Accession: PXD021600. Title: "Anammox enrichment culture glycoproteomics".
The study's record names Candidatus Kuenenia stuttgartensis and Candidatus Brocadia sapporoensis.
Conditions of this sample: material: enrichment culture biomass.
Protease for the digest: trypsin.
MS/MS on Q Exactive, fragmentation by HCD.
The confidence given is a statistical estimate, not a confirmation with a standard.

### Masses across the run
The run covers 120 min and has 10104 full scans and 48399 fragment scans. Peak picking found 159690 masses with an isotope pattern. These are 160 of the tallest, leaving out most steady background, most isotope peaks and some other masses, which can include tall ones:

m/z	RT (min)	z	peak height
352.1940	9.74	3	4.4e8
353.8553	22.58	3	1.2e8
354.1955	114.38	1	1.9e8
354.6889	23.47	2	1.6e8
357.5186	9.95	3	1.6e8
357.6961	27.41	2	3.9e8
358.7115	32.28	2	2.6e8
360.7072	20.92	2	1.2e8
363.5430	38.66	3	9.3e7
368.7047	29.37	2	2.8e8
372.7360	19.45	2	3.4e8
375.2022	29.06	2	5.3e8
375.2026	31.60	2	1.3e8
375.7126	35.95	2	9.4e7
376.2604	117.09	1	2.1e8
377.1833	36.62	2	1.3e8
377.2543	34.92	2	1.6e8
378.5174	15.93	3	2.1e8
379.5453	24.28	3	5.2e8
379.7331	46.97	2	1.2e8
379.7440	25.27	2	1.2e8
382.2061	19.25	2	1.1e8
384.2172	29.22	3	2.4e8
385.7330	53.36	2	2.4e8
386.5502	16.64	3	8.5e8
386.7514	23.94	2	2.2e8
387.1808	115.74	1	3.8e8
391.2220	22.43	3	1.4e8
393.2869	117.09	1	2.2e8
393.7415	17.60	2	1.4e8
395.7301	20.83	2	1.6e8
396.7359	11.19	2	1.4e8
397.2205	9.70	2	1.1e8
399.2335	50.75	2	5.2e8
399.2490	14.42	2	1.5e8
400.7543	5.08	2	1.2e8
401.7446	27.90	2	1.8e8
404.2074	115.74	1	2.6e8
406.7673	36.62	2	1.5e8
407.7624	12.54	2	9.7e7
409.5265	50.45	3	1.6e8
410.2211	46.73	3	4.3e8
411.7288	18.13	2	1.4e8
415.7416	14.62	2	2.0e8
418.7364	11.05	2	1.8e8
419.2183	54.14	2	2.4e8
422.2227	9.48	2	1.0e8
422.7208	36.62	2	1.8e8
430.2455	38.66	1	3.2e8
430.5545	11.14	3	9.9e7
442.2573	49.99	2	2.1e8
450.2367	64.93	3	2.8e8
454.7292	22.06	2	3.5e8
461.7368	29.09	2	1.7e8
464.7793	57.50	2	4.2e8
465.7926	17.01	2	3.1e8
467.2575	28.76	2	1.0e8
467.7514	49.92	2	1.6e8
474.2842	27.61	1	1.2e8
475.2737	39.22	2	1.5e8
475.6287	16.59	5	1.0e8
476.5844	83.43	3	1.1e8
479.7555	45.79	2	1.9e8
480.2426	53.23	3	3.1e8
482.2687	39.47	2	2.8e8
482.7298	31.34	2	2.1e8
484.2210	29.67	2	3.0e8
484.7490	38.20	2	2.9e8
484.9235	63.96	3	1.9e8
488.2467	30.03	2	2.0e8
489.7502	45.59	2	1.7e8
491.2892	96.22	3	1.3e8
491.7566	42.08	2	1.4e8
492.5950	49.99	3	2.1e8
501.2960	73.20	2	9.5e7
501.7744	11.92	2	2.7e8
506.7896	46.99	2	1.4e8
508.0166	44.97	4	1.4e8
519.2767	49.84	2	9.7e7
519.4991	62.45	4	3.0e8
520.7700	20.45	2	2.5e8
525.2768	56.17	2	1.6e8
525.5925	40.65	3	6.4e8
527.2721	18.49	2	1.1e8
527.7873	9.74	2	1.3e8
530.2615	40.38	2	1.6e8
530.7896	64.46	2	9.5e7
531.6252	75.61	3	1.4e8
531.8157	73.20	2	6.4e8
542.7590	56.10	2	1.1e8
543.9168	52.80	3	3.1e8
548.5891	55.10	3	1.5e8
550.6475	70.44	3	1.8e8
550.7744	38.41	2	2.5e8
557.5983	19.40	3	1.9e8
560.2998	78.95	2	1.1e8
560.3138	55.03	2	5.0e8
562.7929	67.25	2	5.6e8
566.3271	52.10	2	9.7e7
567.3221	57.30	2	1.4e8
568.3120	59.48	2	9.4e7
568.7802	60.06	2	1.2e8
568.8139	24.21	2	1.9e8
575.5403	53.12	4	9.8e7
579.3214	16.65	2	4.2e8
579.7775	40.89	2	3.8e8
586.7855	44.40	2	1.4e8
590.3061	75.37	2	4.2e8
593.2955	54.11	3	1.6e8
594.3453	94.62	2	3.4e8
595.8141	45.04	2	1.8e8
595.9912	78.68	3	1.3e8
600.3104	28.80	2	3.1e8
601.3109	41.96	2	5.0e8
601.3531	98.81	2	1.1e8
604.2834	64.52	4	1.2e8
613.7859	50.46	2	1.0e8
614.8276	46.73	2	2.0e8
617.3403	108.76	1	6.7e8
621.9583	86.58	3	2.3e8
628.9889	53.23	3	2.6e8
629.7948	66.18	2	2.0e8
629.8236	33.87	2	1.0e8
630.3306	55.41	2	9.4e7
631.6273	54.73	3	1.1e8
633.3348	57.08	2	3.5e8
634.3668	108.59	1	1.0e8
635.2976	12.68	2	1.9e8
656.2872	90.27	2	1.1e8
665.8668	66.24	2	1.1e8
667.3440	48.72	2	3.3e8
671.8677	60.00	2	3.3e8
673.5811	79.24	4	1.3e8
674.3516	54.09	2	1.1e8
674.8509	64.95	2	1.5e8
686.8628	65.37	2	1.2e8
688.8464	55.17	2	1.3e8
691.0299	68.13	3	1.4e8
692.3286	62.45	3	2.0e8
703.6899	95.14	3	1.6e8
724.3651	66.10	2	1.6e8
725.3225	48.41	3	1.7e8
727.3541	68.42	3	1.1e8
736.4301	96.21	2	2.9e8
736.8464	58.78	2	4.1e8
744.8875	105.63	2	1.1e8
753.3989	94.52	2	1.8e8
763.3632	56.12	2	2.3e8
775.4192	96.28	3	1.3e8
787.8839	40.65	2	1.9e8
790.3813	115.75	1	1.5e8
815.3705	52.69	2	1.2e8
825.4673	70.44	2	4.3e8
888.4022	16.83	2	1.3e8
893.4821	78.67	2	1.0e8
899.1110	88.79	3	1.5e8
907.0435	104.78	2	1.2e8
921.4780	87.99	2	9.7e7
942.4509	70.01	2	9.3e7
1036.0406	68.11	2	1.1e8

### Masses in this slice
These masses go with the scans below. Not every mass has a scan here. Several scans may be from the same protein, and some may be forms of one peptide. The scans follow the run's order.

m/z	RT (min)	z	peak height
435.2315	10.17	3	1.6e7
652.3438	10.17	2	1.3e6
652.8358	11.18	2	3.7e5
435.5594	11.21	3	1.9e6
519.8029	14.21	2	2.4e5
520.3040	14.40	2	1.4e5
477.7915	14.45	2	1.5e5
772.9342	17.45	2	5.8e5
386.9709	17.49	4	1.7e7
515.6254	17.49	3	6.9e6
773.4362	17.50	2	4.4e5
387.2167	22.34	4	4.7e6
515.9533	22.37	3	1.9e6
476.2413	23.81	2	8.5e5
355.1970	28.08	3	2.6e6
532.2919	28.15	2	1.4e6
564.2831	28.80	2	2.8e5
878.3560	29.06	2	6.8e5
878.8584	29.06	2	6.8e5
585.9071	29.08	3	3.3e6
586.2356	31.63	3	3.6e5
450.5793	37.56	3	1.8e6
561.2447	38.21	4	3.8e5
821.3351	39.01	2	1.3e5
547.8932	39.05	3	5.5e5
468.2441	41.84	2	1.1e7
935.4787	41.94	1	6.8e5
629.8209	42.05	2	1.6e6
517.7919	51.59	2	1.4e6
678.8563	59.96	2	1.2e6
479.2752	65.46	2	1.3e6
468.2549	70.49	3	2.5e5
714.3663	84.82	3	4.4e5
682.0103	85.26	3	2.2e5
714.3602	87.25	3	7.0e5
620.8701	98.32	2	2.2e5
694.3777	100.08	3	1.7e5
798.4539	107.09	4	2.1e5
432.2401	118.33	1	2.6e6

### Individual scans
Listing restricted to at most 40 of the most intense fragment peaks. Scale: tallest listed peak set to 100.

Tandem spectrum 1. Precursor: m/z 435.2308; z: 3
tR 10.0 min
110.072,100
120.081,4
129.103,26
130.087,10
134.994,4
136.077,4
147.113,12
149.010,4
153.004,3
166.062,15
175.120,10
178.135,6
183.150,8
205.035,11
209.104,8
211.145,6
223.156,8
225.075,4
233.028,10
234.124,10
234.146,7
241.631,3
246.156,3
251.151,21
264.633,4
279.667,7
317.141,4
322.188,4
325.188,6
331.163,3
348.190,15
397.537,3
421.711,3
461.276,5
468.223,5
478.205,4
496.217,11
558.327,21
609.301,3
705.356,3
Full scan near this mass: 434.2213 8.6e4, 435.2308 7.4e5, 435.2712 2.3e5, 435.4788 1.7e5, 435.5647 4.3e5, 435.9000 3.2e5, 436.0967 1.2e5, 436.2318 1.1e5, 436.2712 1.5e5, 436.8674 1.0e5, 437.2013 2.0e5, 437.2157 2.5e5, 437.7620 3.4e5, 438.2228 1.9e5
Putative peptide: LHADTAHPINSK
ID confidence: high
Interpreted peaks: 147.113: y1, 234.146: y2, 348.190: y3, 461.276: y4, 558.327: y5, 279.667: y5(2+), 397.537: y11(3+), 251.151: b2, 322.188: b3, 609.301: b6, 129.103: y1-18, 130.087: y1-17, 331.163: y3-17, 223.156: a2, 183.150: internal PI-28, 209.104: internal HA, 211.145: internal PI, 325.188: internal PIN, 110.072: immonium H

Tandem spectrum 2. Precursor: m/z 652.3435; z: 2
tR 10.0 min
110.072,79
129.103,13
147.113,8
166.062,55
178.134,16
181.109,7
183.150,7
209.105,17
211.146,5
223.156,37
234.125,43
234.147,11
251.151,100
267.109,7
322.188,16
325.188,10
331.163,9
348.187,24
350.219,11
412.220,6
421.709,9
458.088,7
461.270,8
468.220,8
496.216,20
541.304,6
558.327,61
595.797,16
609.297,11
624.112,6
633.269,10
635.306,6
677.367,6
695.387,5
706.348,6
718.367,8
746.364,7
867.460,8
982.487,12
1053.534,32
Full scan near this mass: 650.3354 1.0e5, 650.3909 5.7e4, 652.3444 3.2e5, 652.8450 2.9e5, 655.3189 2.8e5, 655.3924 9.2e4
Same neutral mass as scan 1, in a different charge state and at about the same time. Recurring here: scan 1's b2, b3, b6, y1, y2, y3, y4 and y5.
Putative peptide: LHADTAHPINSK
ID confidence: high
Interpreted peaks: 147.113: y1, 234.147: y2, 348.187: y3, 461.270: y4, 558.327: y5, 695.387: y6, 867.460: y8, 982.487: y9, 1053.534: y10, 595.797: y11(2+), 251.151: b2, 322.188: b3, 609.297: b6, 746.364: b7, 129.103: y1-18, 331.163: y3-17, 541.304: y5-17, 677.367: y6-18, 223.156: a2, 718.367: a7, 181.109: internal HA-28, 183.150: internal PI-28, 209.105: internal HA, 211.146: internal PI, 325.188: internal PIN, 412.220: internal PINS, 110.072: immonium H

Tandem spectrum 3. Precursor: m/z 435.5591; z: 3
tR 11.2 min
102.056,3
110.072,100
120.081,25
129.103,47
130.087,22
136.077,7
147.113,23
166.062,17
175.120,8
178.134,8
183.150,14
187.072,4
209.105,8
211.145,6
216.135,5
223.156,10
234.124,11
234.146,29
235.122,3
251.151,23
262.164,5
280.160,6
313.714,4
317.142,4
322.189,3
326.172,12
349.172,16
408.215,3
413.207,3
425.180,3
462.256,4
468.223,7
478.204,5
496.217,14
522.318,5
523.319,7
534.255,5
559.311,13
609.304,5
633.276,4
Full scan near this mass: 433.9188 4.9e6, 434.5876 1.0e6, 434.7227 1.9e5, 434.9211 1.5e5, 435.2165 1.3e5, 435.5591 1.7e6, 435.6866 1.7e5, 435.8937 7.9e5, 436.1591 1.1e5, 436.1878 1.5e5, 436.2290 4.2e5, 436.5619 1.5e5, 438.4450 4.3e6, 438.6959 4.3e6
Against scan 2, this peptide measures about 0.98 Da heavier. The peaks in common include that scan's b2, b3, b6, y1 and y2. Shifted by that mass: scan 2's y3 to 349.172, y4 to 462.256, y5 to 559.311.
Putative peptide: LHADTAHPIN[Deamidated]SK
ID confidence: high
Interpreted peaks: 147.113: y1, 234.146: y2, 349.172: y3, 462.256: y4, 559.311: y5, 280.160: y5(2+), 251.151: b2, 322.189: b3, 609.304: b6, 129.103: y1-18, 130.087: y1-17, 216.135: y2-18, 413.207: b8-18(2+), 223.156: a2, 183.150: internal PI-28, 187.072: internal AD, 209.105: internal HA, 211.145: internal PI, 235.122: internal HP, 326.172: internal PIN[Deamidated], 425.180: internal HADT, 110.072: immonium H

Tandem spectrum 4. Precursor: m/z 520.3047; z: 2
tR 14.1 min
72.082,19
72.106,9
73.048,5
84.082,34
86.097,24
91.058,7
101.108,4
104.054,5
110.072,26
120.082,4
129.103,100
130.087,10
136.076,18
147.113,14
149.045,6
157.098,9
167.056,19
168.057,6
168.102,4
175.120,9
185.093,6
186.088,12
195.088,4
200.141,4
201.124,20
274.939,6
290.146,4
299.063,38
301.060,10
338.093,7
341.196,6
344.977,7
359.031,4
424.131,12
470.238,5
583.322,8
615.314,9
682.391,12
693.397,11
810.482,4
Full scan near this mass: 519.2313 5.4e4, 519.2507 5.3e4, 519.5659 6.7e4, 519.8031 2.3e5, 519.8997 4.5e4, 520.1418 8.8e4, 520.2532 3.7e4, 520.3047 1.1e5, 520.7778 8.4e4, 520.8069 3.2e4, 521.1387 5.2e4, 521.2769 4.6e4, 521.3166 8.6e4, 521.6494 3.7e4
Putative peptide: DLKVIEGHK picked at isotope +1
ID confidence: high
Interpreted peaks: 147.113: y1, 341.196: y3, 470.238: y4, 583.322: y5, 682.391: y6, 810.482: y7, 129.103: y1-18, 130.087: y1-17, 201.124: a2, 72.082: immonium V, 84.082: immonium K-17, 86.097: immonium L/I, 101.108: immonium K, 110.072: immonium H

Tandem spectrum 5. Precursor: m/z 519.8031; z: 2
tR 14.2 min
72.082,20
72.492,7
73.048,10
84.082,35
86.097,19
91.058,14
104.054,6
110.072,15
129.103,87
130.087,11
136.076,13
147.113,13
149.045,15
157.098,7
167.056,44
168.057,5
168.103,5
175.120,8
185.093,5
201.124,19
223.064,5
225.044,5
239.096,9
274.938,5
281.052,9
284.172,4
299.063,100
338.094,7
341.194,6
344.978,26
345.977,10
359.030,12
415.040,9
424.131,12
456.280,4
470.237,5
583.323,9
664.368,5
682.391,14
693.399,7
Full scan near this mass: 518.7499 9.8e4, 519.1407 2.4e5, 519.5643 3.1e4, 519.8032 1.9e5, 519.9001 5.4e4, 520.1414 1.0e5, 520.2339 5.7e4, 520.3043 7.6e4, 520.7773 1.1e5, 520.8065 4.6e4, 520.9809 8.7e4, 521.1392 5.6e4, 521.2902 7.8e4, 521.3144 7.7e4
Putative peptide: DLKVIEGHK
ID confidence: high
Interpreted peaks: 147.113: y1, 284.172: y2, 341.194: y3, 470.237: y4, 583.323: y5, 682.391: y6, 456.280: b4, 129.103: y1-18, 130.087: y1-17, 201.124: a2, 72.082: immonium V, 84.082: immonium K-17, 86.097: immonium L/I, 110.072: immonium H

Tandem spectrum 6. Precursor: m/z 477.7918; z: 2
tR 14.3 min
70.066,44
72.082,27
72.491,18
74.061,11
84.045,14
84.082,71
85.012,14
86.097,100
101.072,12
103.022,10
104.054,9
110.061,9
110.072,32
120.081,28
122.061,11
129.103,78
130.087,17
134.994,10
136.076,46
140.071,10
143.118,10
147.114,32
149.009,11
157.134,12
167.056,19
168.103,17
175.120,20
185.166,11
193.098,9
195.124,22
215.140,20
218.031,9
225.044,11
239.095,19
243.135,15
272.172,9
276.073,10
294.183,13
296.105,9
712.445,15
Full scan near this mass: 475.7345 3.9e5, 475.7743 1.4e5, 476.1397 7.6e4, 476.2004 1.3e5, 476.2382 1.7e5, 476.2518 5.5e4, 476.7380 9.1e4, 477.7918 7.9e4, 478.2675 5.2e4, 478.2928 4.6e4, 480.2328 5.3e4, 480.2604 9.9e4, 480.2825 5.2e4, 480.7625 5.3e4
Putative peptide: IEALQKPR
ID confidence: very low
Interpreted peaks: 175.120: y1, 272.172: y2, 712.445: y6, 243.135: b2, 215.140: a2, 70.066: immonium P, 84.045: immonium E-18, 84.082: immonium K-17, 86.097: immonium L/I, 101.072: immonium Q

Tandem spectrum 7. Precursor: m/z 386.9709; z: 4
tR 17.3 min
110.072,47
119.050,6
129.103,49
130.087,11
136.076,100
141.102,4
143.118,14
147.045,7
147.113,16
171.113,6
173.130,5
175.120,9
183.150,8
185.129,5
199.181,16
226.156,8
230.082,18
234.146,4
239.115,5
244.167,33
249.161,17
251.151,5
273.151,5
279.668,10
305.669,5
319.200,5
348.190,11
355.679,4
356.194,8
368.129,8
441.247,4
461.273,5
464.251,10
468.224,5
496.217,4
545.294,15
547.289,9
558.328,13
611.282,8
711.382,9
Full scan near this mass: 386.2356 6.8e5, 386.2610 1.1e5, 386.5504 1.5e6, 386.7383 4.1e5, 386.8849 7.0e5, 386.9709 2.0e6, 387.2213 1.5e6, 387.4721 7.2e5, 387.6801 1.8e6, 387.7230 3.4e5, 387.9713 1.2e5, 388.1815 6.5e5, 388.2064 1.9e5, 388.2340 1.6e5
Compared with scan 2, this peptide measures about 241.18 Da heavier. Recurring here: that scan's y1, y2, y3, y4 and y5.
Putative peptide: LKLHADTAHPINSK
ID confidence: fairly high
Interpreted peaks: 147.113: y1, 234.146: y2, 348.190: y3, 461.273: y4, 558.328: y5, 279.668: y5(2+), 129.103: y1-18, 130.087: y1-17, 110.072: immonium H

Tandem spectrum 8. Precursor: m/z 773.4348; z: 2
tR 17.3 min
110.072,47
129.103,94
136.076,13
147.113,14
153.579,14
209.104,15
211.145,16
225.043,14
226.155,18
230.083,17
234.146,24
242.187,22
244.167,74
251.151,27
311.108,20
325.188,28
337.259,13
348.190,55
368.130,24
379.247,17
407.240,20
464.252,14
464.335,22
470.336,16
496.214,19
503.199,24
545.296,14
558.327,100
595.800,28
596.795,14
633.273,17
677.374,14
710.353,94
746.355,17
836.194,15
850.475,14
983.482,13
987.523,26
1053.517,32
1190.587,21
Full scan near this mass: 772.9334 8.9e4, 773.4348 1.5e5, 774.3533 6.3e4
Putative peptide: LKLHADTAHPINSK picked at isotope +1
ID confidence: high
Interpreted peaks: 147.113: y1, 234.146: y2, 348.190: y3, 558.327: y5, 1053.517: y10, 1190.587: y11, 595.800: y11(2+), 242.187: b2, 850.475: b8, 987.523: b9, 129.103: y1-18, 677.374: y6-18, 337.259: b3-18, 325.188: internal PIN, 379.247: internal KLH, 110.072: immonium H

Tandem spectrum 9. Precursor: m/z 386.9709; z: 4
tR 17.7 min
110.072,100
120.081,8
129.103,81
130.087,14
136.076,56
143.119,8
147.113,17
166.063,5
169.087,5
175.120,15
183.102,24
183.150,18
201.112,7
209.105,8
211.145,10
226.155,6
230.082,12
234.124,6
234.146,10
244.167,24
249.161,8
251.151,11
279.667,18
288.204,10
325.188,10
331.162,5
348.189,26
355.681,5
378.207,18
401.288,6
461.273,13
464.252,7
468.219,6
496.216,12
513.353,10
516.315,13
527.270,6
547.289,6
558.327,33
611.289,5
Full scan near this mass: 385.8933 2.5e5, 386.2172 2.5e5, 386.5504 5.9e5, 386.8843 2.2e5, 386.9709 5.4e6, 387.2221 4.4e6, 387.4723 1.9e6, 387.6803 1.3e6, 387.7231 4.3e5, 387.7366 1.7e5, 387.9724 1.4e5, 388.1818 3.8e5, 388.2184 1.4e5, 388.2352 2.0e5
Same precursor as scan 7 and at about the same time. The peaks in common include that scan's y1, y2, y3, y4, y5 and y5(2+).
Putative peptide: LKLHADTAHPINSK
ID confidence: fairly high
Interpreted peaks: 147.113: y1, 234.146: y2, 348.189: y3, 461.273: y4, 558.327: y5, 279.667: y5(2+), 527.270: y10(2+), 129.103: y1-18, 130.087: y1-17, 331.162: y3-17, 325.188: internal PIN, 110.072: immonium H

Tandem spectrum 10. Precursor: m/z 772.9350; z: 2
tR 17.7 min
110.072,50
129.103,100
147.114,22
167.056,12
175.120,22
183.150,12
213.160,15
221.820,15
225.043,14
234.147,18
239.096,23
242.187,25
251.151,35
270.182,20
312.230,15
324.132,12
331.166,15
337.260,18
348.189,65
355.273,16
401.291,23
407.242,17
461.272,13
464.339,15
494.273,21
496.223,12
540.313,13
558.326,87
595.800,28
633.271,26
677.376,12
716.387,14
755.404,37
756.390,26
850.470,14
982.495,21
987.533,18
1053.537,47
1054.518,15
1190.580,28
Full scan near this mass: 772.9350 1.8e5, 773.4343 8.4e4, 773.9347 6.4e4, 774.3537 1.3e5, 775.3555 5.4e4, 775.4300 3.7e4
The same neutral mass as scan 7, at another charge and at about the same time. The peaks in common include scan 7's y1, y2, y3, y4 and y5.
Putative peptide: LKLHADTAHPINSK
ID confidence: high
Interpreted peaks: 147.114: y1, 234.147: y2, 348.189: y3, 461.272: y4, 558.326: y5, 982.495: y9, 1053.537: y10, 1190.580: y11, 595.800: y11(2+), 716.387: y13(2+), 242.187: b2, 355.273: b3, 850.470: b8, 987.533: b9, 494.273: b9(2+), 129.103: y1-18, 331.166: y3-17, 540.313: y5-18, 677.376: y6-18, 337.260: b3-18, 251.151: internal LH, 324.132: internal HAD, 110.072: immonium H

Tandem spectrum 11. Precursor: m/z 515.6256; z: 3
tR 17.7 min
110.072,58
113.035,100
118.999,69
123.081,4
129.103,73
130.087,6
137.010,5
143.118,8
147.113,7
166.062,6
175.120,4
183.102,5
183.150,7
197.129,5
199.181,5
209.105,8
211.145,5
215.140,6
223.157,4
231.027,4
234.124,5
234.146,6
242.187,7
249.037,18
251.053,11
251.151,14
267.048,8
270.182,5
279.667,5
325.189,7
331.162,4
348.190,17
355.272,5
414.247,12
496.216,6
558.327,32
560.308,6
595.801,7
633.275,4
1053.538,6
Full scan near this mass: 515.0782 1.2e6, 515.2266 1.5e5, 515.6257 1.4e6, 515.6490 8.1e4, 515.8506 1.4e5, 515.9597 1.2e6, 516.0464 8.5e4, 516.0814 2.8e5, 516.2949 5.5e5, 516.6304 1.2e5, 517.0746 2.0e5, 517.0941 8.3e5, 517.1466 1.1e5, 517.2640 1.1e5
The same neutral mass as scan 7, at another charge and at about the same time. The peaks in common include that scan's y1, y2, y3, y5 and y5(2+).
Putative peptide: LKLHADTAHPINSK
ID confidence: high
Interpreted peaks: 147.113: y1, 234.146: y2, 348.190: y3, 558.327: y5, 279.667: y5(2+), 1053.538: y10, 595.801: y11(2+), 242.187: b2, 355.272: b3, 129.103: y1-18, 130.087: y1-17, 331.162: y3-17, 325.189: internal PIN, 110.072: immonium H

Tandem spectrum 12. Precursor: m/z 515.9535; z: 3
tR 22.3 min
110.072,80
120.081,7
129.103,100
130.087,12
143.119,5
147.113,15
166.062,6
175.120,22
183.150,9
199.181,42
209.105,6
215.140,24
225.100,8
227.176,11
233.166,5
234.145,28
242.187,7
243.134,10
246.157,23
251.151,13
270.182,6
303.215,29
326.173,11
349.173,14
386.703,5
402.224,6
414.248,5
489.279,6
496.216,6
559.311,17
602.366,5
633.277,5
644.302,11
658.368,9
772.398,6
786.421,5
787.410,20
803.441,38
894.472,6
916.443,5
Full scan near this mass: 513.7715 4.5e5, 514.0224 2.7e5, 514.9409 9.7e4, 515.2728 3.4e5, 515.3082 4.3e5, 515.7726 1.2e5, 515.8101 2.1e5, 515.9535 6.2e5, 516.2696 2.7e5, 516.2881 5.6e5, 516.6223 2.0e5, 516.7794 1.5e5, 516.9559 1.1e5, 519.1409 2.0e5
Against scan 10, the neutral mass is about 0.98 Da heavier. The peaks in common include scan 10's b2, y1 and y2. Shifted by that mass: that scan's y3 to 349.173, y5 to 559.311.
Putative peptide: LKLHADTAHPIN[Deamidated]SK
ID confidence: fairly high
Interpreted peaks: 147.113: y1, 234.145: y2, 349.173: y3, 559.311: y5, 242.187: b2, 129.103: y1-18, 130.087: y1-17, 326.173: internal PIN[Deamidated], 110.072: immonium H

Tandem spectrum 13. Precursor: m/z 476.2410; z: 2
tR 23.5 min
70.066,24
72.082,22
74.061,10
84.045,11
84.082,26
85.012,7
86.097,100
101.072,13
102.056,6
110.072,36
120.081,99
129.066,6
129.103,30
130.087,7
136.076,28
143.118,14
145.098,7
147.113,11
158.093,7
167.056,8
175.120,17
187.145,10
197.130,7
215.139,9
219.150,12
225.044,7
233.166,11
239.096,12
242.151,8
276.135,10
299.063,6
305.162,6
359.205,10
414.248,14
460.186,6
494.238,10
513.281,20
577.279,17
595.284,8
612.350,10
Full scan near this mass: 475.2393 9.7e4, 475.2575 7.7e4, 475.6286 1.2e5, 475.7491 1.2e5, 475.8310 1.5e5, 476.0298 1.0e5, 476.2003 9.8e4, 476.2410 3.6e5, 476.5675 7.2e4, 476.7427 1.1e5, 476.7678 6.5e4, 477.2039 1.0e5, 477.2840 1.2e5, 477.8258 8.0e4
Putative peptide: GAFVAM[Oxidation]PSR
ID confidence: high
Interpreted peaks: 175.120: y1, 359.205: y3, 577.279: y5, 129.066: b2, 276.135: b3, 158.093: y1-17, 513.281: y5-64, 612.350: y6-64, 101.072: a2, 70.066: immonium P, 72.082: immonium V, 120.081: immonium F

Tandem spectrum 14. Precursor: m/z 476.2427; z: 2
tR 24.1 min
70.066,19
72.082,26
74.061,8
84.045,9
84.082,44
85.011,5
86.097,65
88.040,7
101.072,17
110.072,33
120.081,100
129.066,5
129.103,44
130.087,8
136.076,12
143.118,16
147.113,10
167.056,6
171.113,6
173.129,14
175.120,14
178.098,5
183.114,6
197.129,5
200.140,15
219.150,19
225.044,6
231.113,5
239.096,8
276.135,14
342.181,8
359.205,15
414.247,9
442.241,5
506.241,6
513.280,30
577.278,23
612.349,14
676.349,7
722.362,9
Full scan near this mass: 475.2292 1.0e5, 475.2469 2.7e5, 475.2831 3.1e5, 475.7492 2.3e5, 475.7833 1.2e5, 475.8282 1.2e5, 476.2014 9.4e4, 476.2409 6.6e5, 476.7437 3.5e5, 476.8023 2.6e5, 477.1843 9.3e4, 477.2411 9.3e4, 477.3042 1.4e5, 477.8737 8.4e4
The same precursor as scan 13. Shared peaks include that scan's b2, b3, y1, y3 and y5.
Putative peptide: GAFVAM[Oxidation]PSR
ID confidence: high
Interpreted peaks: 175.120: y1, 359.205: y3, 506.241: y4, 577.278: y5, 676.349: y6, 129.066: b2, 276.135: b3, 342.181: y3-17, 442.241: y4-64, 513.280: y5-64, 612.349: y6-64, 101.072: a2, 70.066: immonium P, 72.082: immonium V, 120.081: immonium F

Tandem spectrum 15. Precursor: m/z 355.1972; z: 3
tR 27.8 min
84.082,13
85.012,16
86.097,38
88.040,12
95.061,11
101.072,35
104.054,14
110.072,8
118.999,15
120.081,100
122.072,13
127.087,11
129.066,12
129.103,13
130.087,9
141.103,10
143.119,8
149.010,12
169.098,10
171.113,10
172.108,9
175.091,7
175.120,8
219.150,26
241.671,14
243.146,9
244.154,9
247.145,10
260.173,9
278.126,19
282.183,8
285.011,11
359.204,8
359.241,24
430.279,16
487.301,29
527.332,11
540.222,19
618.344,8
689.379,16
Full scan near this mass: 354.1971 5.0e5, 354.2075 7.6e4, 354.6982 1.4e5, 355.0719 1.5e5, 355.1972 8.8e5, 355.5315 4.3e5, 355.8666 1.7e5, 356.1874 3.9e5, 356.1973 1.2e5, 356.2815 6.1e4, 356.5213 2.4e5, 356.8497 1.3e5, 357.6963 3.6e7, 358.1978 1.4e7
Relative to scan 14, the neutral mass is about 112.10 Da heavier. Shared peaks include that scan's b2. Shifted by that mass: that scan's y4 to 618.344 (y5 here), y5 to 689.379 (y6 here).
Putative peptide: GAFVAMPSRK
ID confidence: fairly high
Interpreted peaks: 487.301: y4, 244.154: y4(2+), 618.344: y5, 689.379: y6, 129.066: b2, 129.103: y1-18, 130.087: y1-17, 101.072: a2, 84.082: immonium K-17, 104.054: immonium M, 120.081: immonium F

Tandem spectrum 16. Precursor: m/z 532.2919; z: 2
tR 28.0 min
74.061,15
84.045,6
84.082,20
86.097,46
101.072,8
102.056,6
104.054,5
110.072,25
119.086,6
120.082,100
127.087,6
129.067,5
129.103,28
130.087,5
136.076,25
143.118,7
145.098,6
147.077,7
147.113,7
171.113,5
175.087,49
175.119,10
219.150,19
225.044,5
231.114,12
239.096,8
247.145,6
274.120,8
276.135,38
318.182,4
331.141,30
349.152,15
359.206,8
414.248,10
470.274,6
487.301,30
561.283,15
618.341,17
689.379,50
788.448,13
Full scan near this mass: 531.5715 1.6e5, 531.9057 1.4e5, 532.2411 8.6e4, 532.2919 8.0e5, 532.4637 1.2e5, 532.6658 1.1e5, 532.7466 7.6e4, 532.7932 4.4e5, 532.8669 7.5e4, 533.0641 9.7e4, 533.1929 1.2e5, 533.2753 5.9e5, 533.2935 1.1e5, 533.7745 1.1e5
The same neutral mass as scan 15, at another charge and at about the same time. Shared peaks include scan 15's b2, y4, y5 and y6.
Putative peptide: GAFVAMPSRK
ID confidence: high
Interpreted peaks: 147.113: y1, 487.301: y4, 618.341: y5, 689.379: y6, 788.448: y7, 129.067: b2, 276.135: b3, 129.103: y1-18, 130.087: y1-17, 470.274: y4-17, 101.072: a2, 143.118: internal VA-28, 171.113: internal VA, 219.150: internal FV-28, 247.145: internal FV, 318.182: internal AFV, 84.082: immonium K-17, 104.054: immonium M, 120.082: immonium F

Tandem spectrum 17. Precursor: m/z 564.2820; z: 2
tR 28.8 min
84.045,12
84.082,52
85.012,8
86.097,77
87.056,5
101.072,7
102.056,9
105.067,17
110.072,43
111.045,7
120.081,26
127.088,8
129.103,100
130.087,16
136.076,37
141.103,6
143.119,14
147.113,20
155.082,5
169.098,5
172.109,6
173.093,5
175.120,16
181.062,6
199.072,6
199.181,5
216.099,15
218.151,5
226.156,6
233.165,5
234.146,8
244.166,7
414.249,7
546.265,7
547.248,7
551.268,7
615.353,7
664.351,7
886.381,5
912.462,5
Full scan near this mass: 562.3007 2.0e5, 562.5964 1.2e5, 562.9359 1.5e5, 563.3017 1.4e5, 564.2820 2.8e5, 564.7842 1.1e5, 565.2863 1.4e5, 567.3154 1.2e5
Putative peptide: SQTFLSTESK
ID confidence: fairly high
Interpreted peaks: 147.113: y1, 234.146: y2, 551.268: y5, 664.351: y6, 912.462: y8, 216.099: b2, 129.103: y1-18, 130.087: y1-17, 199.072: b2-17, 84.045: immonium E-18, 84.082: immonium K-17, 86.097: immonium L/I, 101.072: immonium Q, 102.056: immonium E, 120.081: immonium F

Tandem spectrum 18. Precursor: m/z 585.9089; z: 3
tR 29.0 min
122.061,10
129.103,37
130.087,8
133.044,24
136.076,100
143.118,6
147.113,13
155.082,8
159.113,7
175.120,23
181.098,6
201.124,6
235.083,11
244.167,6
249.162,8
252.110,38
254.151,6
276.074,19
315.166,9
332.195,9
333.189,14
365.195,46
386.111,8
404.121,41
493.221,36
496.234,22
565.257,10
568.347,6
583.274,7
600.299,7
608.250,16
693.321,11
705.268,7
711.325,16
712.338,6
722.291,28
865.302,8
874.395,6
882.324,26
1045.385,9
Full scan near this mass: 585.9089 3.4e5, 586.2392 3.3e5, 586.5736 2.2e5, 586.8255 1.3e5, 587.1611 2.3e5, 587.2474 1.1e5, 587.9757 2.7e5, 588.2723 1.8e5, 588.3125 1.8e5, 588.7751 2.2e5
Putative peptide: NHLMSQYC[Carbamidomethyl]NDC[Carbamidomethyl]GTR
ID confidence: high
Interpreted peaks: 175.120: y1, 333.189: y3, 493.221: y4, 608.250: y5, 722.291: y6, 882.324: y7, 1045.385: y8, 252.110: b2, 365.195: b3, 496.234: b4, 583.274: b5, 711.325: b6, 874.395: b7, 705.268: y6-17, 865.302: y7-17, 235.083: b2-17, 565.257: b5-18, 693.321: b6-18, 133.044: immonium C(cam), 136.076: immonium Y

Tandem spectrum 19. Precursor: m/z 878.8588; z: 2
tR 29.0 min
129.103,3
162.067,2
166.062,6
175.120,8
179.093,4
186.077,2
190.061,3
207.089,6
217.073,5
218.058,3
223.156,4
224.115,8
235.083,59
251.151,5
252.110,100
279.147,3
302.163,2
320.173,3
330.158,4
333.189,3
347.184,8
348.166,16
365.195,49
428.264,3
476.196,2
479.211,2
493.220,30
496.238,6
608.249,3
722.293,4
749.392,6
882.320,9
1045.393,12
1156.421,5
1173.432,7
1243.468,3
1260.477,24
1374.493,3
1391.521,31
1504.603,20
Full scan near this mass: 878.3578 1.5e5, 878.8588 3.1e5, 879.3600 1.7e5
Putative peptide: NHLMSQYC[Carbamidomethyl]NDC[Carbamidomethyl]GTR picked at isotope +1
ID confidence: high
Interpreted peaks: 175.120: y1, 333.189: y3, 493.220: y4, 608.249: y5, 722.293: y6, 882.320: y7, 1045.393: y8, 1260.477: y10, 1391.521: y11, 1504.603: y12, 252.110: b2, 365.195: b3, 496.238: b4, 476.196: y4-17, 1156.421: y9-17, 1374.493: y11-17, 235.083: b2-17, 347.184: b3-18, 348.166: b3-17, 479.211: b4-17, 224.115: a2, 218.058: internal C[Carbamidomethyl]G, 223.156: internal HL-28, 251.151: internal HL

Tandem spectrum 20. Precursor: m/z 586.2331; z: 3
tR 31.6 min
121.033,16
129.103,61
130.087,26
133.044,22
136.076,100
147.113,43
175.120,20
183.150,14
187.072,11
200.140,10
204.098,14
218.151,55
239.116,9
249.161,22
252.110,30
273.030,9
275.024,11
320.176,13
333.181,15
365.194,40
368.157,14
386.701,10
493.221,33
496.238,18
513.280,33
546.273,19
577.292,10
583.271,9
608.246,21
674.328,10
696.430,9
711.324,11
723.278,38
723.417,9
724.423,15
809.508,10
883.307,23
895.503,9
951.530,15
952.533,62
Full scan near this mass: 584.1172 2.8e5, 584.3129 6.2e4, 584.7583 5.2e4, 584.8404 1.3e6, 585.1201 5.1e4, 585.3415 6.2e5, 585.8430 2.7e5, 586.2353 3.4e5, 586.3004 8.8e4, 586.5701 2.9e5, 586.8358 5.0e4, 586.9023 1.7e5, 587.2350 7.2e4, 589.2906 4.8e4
Relative to scan 18, this peptide measures about 0.97 Da heavier. Shared peaks include that scan's b2, b3, b4, b5, b6, y1, y4 and y5. Shifted by that mass: that scan's y6 to 723.278, y7 to 883.307.
Putative peptide: NHLMSQYC[Carbamidomethyl]N[Deamidated]DC[Carbamidomethyl]GTR
ID confidence: high
Interpreted peaks: 175.120: y1, 493.221: y4, 608.246: y5, 723.278: y6, 883.307: y7, 252.110: b2, 365.194: b3, 496.238: b4, 583.271: b5, 711.324: b6, 133.044: immonium C(cam), 136.076: immonium Y

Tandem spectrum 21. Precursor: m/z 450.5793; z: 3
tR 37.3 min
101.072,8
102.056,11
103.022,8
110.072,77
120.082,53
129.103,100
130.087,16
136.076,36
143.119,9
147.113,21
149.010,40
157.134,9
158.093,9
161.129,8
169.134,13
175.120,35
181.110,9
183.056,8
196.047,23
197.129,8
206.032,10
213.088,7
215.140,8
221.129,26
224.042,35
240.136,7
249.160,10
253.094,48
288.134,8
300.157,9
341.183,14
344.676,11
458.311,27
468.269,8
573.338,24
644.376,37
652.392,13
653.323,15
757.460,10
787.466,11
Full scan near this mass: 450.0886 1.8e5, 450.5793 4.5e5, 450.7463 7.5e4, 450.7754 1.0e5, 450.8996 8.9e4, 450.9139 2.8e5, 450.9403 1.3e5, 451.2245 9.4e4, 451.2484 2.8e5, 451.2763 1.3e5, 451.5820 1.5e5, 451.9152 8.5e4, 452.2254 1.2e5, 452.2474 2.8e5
Putative peptide: HDPDKLADAVLR
ID confidence: high
Interpreted peaks: 175.120: y1, 458.311: y4, 573.338: y5, 644.376: y6, 757.460: y7, 253.094: b2, 158.093: y1-17, 288.134: b5-18(2+), 344.676: b6-18(2+), 300.157: internal LAD, 341.183: internal PDK, 110.072: immonium H

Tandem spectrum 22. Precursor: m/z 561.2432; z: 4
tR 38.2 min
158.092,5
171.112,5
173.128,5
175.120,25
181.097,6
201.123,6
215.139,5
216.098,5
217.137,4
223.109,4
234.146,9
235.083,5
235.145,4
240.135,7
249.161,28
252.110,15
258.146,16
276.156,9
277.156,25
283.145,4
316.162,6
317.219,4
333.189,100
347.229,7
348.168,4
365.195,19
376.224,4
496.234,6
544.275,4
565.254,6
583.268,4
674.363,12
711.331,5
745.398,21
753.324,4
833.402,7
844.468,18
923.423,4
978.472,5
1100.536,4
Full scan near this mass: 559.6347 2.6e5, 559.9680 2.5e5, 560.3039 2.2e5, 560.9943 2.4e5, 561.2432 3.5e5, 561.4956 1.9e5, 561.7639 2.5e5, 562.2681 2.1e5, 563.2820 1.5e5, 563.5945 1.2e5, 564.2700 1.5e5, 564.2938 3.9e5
Putative peptide: NHLMSQYC[Carbamidomethyl]NDC[Carbamidomethyl]GTRLDEK picked at isotope +1
ID confidence: low
Next best: NHLMSQYC[Carbamidomethyl]N[Deamidated]DC[Carbamidomethyl]GTRLDEK - very low
The extra dalton could be deamidation or an isotope peak.
Interpreted peaks (top candidate): 276.156: y2, 978.472: y8, 252.110: b2, 365.195: b3, 496.234: b4, 583.268: b5, 711.331: b6, 258.146: y2-18, 235.083: b2-17, 348.168: b3-17, 565.254: b5-18

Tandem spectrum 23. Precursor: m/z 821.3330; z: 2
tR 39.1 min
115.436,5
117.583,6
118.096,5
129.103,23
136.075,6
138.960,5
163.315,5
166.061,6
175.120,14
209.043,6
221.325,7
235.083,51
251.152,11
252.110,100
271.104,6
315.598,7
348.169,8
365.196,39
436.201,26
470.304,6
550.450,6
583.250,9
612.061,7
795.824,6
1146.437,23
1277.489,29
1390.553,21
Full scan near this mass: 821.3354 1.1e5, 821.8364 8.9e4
Relative to scan 18, this peptide measures about 114.05 Da lighter. Shared peaks include that scan's b2, b3 and y1.
Putative peptide: NHLMSQYCNDCGTR
ID confidence: fairly high
Interpreted peaks: 175.120: y1, 436.201: y4, 1146.437: y10, 1277.489: y11, 1390.553: y12, 252.110: b2, 365.196: b3, 235.083: b2-17, 348.169: b3-17, 251.152: internal HL, 136.075: immonium Y

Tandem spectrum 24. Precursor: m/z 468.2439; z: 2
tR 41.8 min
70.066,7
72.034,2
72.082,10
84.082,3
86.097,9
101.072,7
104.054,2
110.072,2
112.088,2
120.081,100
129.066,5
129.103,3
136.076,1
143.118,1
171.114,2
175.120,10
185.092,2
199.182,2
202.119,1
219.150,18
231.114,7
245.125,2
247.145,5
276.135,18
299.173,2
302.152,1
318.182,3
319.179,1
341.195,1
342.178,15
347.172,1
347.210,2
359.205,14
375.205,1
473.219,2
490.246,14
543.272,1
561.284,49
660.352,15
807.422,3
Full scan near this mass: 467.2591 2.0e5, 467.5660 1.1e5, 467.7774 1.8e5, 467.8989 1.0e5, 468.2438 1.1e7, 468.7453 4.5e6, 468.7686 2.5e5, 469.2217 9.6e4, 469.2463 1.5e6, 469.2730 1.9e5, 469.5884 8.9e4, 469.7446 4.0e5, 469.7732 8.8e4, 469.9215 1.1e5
Compared with scan 13, this peptide measures about 15.99 Da lighter. Shared peaks include that scan's b2, b3, y1 and y3. Shifted by that mass: that scan's y5 to 561.284.
Putative peptide: GAFVAMPSR
ID confidence: high
Interpreted peaks: 175.120: y1, 359.205: y3, 490.246: y4, 561.284: y5, 660.352: y6, 807.422: y7, 129.066: b2, 276.135: b3, 375.205: b4, 245.125: y2-17, 341.195: y3-18, 342.178: y3-17, 473.219: y4-17, 543.272: y5-18, 101.072: a2, 347.210: a4, 143.118: internal VA-28, 171.114: internal VA, 185.092: internal PS, 219.150: internal FV-28, 247.145: internal FV, 302.152: internal VAM, 318.182: internal AFV, 70.066: immonium P, 72.082: immonium V, 104.054: immonium M, 112.088: immonium R-17, 120.081: immonium F

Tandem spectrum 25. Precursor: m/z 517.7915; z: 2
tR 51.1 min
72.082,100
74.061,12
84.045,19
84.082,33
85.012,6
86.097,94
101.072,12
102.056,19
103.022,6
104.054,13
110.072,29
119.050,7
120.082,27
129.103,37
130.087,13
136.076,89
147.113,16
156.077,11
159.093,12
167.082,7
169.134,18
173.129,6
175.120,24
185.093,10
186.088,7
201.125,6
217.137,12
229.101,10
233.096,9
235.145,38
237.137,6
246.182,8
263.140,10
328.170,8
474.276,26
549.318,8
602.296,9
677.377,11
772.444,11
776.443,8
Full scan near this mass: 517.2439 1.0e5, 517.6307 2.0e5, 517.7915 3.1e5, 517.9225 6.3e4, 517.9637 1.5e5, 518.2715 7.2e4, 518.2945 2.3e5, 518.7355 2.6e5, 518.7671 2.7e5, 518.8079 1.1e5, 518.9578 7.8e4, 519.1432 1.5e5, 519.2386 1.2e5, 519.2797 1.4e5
Putative peptide: VYANLPMVK
ID confidence: high
Interpreted peaks: 147.113: y1, 246.182: y2, 474.276: y4, 772.444: y7, 263.140: b2, 129.103: y1-18, 130.087: y1-17, 235.145: a2, 186.088: internal AN, 229.101: internal PM, 328.170: internal PMV, 72.082: immonium V, 84.082: immonium K-17, 86.097: immonium L/I, 104.054: immonium M, 136.076: immonium Y

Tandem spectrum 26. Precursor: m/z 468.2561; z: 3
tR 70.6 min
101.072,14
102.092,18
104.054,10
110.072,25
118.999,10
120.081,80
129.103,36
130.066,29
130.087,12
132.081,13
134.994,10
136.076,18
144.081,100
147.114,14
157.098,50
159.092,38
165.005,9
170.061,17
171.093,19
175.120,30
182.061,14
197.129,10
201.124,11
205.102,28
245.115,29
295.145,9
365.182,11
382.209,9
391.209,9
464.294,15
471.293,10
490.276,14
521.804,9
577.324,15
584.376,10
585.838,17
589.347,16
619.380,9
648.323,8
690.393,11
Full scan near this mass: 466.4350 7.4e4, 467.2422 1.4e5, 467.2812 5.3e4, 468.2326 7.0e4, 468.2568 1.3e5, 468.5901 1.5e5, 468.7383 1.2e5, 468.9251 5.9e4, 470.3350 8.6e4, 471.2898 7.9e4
Putative peptide: TMQDILEQIRR
ID confidence: fairly high
Interpreted peaks: 175.120: y1, 464.294: y7(2+), 521.804: y8(2+), 585.838: y9(2+), 577.324: y9-17(2+), 205.102: a2, 101.072: immonium Q, 104.054: immonium M

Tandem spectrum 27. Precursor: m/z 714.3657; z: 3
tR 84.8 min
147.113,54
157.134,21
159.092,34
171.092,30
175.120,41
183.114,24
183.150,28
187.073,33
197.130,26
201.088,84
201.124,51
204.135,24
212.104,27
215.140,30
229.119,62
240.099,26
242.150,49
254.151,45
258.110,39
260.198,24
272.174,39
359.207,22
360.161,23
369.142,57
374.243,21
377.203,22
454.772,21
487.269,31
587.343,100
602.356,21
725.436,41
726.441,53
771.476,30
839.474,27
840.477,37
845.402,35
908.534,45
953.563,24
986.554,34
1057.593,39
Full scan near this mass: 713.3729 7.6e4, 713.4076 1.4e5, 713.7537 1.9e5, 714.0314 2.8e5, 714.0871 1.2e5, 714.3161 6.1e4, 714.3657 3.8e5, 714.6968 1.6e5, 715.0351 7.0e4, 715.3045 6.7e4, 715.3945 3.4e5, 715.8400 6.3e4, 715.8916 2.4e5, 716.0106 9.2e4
Putative peptide: EGAELAEFDNGVHGLNINIK picked at isotope +1
ID confidence: fairly high
Interpreted peaks: 147.113: y1, 260.198: y2, 374.243: y3, 771.476: y7, 908.534: y8, 454.772: y8(2+), 187.073: b2, 258.110: b3, 240.099: b3-18, 369.142: b4-18

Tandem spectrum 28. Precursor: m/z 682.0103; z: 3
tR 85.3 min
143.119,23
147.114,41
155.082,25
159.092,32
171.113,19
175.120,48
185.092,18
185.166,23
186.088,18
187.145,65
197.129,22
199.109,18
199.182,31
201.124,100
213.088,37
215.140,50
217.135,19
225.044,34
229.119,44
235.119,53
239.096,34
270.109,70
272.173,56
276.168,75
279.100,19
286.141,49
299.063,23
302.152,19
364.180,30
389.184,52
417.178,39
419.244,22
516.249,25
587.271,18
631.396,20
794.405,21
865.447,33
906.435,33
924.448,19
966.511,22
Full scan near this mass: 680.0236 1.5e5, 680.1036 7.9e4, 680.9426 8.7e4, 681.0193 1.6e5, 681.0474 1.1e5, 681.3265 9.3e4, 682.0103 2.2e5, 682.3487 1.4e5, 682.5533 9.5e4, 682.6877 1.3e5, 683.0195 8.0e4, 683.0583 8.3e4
Putative peptide: FKESDVGLSGN[Deamidated]YDLVFPR
ID confidence: low
Next best: FKESDVGLSGNYDLVFPR picked at isotope +1 - very low
The extra dalton could be deamidation or an isotope peak.
Interpreted peaks (top candidate): 175.120: y1, 272.173: y2, 419.244: y3, 631.396: y5, 276.168: b2

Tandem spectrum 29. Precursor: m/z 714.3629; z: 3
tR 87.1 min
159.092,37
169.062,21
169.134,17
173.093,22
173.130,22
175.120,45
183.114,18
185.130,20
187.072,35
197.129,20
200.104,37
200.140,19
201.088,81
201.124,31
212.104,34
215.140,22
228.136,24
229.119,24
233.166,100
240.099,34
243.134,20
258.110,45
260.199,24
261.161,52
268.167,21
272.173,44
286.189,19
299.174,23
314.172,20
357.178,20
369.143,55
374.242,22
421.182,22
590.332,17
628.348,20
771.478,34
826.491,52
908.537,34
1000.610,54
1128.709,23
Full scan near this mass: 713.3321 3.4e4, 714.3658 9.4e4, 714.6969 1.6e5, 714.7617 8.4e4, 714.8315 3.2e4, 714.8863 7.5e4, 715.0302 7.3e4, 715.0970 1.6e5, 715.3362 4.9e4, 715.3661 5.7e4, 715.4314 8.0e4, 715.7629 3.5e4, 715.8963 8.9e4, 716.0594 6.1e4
Putative peptide: EGAELAEFDN[Deamidated]GVHGLNINIK
ID confidence: medium
Next best: EGAELAEFDNGVHGLNINIK picked at isotope +1 - very low
The extra dalton could be deamidation or an isotope peak.
Interpreted peaks (top candidate): 260.199: y2, 374.242: y3, 771.478: y7, 908.537: y8, 590.332: y11(2+), 187.072: b2, 258.110: b3, 169.062: b2-18, 240.099: b3-18, 369.143: b4-18, 314.172: internal AEL

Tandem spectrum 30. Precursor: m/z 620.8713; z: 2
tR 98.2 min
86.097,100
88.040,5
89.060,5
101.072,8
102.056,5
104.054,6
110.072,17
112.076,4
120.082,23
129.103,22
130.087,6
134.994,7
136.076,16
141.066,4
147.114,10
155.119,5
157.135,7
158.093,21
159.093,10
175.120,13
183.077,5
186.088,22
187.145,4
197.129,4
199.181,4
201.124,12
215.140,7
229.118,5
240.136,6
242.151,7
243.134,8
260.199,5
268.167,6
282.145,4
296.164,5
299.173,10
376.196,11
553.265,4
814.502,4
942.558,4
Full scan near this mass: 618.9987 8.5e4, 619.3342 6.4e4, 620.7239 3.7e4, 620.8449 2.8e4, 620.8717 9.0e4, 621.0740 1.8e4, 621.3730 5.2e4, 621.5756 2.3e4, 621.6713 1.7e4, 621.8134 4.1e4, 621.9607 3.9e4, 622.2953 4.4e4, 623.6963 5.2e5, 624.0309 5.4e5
Putative peptide: NAIQELQAILK
ID confidence: high
Interpreted peaks: 147.114: y1, 260.199: y2, 814.502: y7, 942.558: y8, 186.088: b2, 299.173: b3, 129.103: y1-18, 130.087: y1-17, 282.145: b3-17, 158.093: a2, 215.140: internal EL-28, 242.151: internal IQ, 243.134: internal EL, 86.097: immonium L/I, 101.072: immonium Q, 102.056: immonium E

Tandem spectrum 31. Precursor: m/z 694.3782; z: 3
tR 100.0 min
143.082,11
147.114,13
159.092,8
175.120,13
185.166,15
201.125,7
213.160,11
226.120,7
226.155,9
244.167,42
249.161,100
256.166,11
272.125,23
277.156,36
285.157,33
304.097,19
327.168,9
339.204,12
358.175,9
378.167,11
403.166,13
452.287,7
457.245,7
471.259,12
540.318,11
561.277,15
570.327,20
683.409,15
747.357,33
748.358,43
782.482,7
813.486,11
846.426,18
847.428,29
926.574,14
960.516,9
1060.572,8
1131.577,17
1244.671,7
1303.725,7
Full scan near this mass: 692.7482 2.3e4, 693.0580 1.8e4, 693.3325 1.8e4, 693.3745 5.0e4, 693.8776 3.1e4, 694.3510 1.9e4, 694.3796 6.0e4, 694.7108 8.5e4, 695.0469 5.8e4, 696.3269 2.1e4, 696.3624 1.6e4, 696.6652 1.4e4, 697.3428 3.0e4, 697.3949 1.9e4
Putative peptide: YLVDGMVDYVIVNDKIPK
ID confidence: fairly high
Interpreted peaks: 147.114: y1, 244.167: y2, 813.486: y7, 926.574: y8, 1303.725: y11, 277.156: b2, 226.155: y2-18, 249.161: a2, 272.125: internal VDG, 304.097: internal DGM, 358.175: internal NDK, 378.167: internal VDY, 403.166: internal VDGM, 457.245: internal VNDK, 471.259: internal NDKI

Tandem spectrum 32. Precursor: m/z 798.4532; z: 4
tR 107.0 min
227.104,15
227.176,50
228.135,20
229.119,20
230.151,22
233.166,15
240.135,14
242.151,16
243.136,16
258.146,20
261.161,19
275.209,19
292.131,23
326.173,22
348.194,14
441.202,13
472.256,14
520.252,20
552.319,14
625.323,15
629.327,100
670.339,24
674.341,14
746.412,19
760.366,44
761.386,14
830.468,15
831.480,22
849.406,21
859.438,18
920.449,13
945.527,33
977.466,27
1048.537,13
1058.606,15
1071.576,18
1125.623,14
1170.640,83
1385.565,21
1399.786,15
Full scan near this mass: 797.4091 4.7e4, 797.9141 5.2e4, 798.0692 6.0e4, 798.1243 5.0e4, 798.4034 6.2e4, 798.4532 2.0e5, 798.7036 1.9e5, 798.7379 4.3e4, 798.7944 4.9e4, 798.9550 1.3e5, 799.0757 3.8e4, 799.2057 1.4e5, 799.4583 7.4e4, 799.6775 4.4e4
Putative peptide: LIFGSIDPVEIAYLFLTKPEIDDNIVKK
ID confidence: fairly high
Interpreted peaks: 275.209: y2, 1170.640: y10, 1399.786: y12, 830.468: y14(2+), 227.176: b2, 746.412: b7, 1071.576: b10, 240.135: internal GSI-18, 258.146: internal GSI, 292.131: internal FGS, 326.173: internal IDP, 348.194: internal IAY, 441.202: internal DPVE

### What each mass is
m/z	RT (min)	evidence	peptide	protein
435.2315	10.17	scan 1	LHADTAHPINSK	spoVG
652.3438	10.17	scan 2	LHADTAHPINSK	spoVG
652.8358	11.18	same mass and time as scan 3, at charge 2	LHADTAHPIN[Deamidated]SK	spoVG
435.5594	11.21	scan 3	LHADTAHPIN[Deamidated]SK	spoVG
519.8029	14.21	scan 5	DLKVIEGHK	spoVG
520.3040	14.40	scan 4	DLKVIEGHK picked at isotope +1	spoVG
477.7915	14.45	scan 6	IEALQKPR (only a guess)	PglZ domain protein (A0A2C9CI90), if the peptide is right
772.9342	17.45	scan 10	LKLHADTAHPINSK	spoVG
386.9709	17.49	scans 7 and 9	LKLHADTAHPINSK	spoVG
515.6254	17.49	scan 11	LKLHADTAHPINSK	spoVG
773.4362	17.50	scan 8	LKLHADTAHPINSK picked at isotope +1	spoVG
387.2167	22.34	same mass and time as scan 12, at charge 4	LKLHADTAHPIN[Deamidated]SK	spoVG
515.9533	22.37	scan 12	LKLHADTAHPIN[Deamidated]SK	spoVG
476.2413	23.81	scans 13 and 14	GAFVAM[Oxidation]PSR	spoVG
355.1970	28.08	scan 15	GAFVAMPSRK	spoVG
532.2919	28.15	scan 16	GAFVAMPSRK	spoVG
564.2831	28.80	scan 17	SQTFLSTESK	PglZ domain protein (A0A2C9CI90)
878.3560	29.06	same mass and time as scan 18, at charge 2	NHLMSQYC[Carbamidomethyl]NDC[Carbamidomethyl]GTR	spoVG
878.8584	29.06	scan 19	NHLMSQYC[Carbamidomethyl]NDC[Carbamidomethyl]GTR picked at isotope +1	spoVG
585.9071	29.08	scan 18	NHLMSQYC[Carbamidomethyl]NDC[Carbamidomethyl]GTR	spoVG
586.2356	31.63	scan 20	NHLMSQYC[Carbamidomethyl]N[Deamidated]DC[Carbamidomethyl]GTR	spoVG
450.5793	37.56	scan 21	HDPDKLADAVLR	Putative gluconeogenesis factor (A0A2C9CKJ5)
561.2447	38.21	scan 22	NHLMSQYC[Carbamidomethyl]NDC[Carbamidomethyl]GTRLDEK picked at isotope +1 (uncertain)	spoVG
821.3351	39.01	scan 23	NHLMSQYCNDCGTR	spoVG
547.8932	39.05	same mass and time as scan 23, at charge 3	NHLMSQYCNDCGTR	spoVG
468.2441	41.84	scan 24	GAFVAMPSR	spoVG
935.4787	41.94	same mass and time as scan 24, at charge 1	GAFVAMPSR	spoVG
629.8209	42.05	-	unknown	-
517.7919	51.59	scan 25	VYANLPMVK	Putative gluconeogenesis factor (A0A2C9CKJ5)
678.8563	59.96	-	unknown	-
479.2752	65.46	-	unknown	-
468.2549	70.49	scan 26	TMQDILEQIRR	PglZ domain protein (A0A2C9CI90)
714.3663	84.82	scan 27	EGAELAEFDNGVHGLNINIK picked at isotope +1	Putative gluconeogenesis factor (A0A2C9CKJ5)
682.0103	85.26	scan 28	FKESDVGLSGN[Deamidated]YDLVFPR (only a guess)	PglZ domain protein (A0A2C9CI90), if the peptide is right
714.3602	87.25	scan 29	EGAELAEFDN[Deamidated]GVHGLNINIK (uncertain)	Putative gluconeogenesis factor (A0A2C9CKJ5)
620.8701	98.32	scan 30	NAIQELQAILK	PglZ domain protein (A0A2C9CI90)
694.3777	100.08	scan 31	YLVDGMVDYVIVNDKIPK	Putative gluconeogenesis factor (A0A2C9CKJ5)
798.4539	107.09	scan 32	LIFGSIDPVEIAYLFLTKPEIDDNIVKK	PglZ domain protein (A0A2C9CI90)
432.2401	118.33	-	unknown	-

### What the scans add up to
- Scans 1, 2, 3, 4, 5, 7, 8, 9, 10, 11, 12, 13, 14, 15, 16, 18, 19, 20, 22, 23 and 24: 7 peptides of Putative septation protein SpoVG (spoVG, Q1PZC8, Kuenenia stuttgartiensis). These scans cover residues 36-54, 66-83 and 92-105 of its 151 residues.
- Scans 17, 26, 30 and 32: 4 peptides of PglZ domain protein (KSMBR1_2910, A0A2C9CI90, Kuenenia stuttgartiensis). These scans cover residues 158-196, 295-304 and 604-614 of its 852 residues. Scans 6 and 28 may belong here too.
- Scans 21, 25, 27, 29 and 31: 4 peptides of Putative gluconeogenesis factor (KsCSTR_28560, A0A2C9CKJ5, Kuenenia stuttgartiensis). These scans cover residues 474-491, 501-520 and 543-563 of its 565 residues.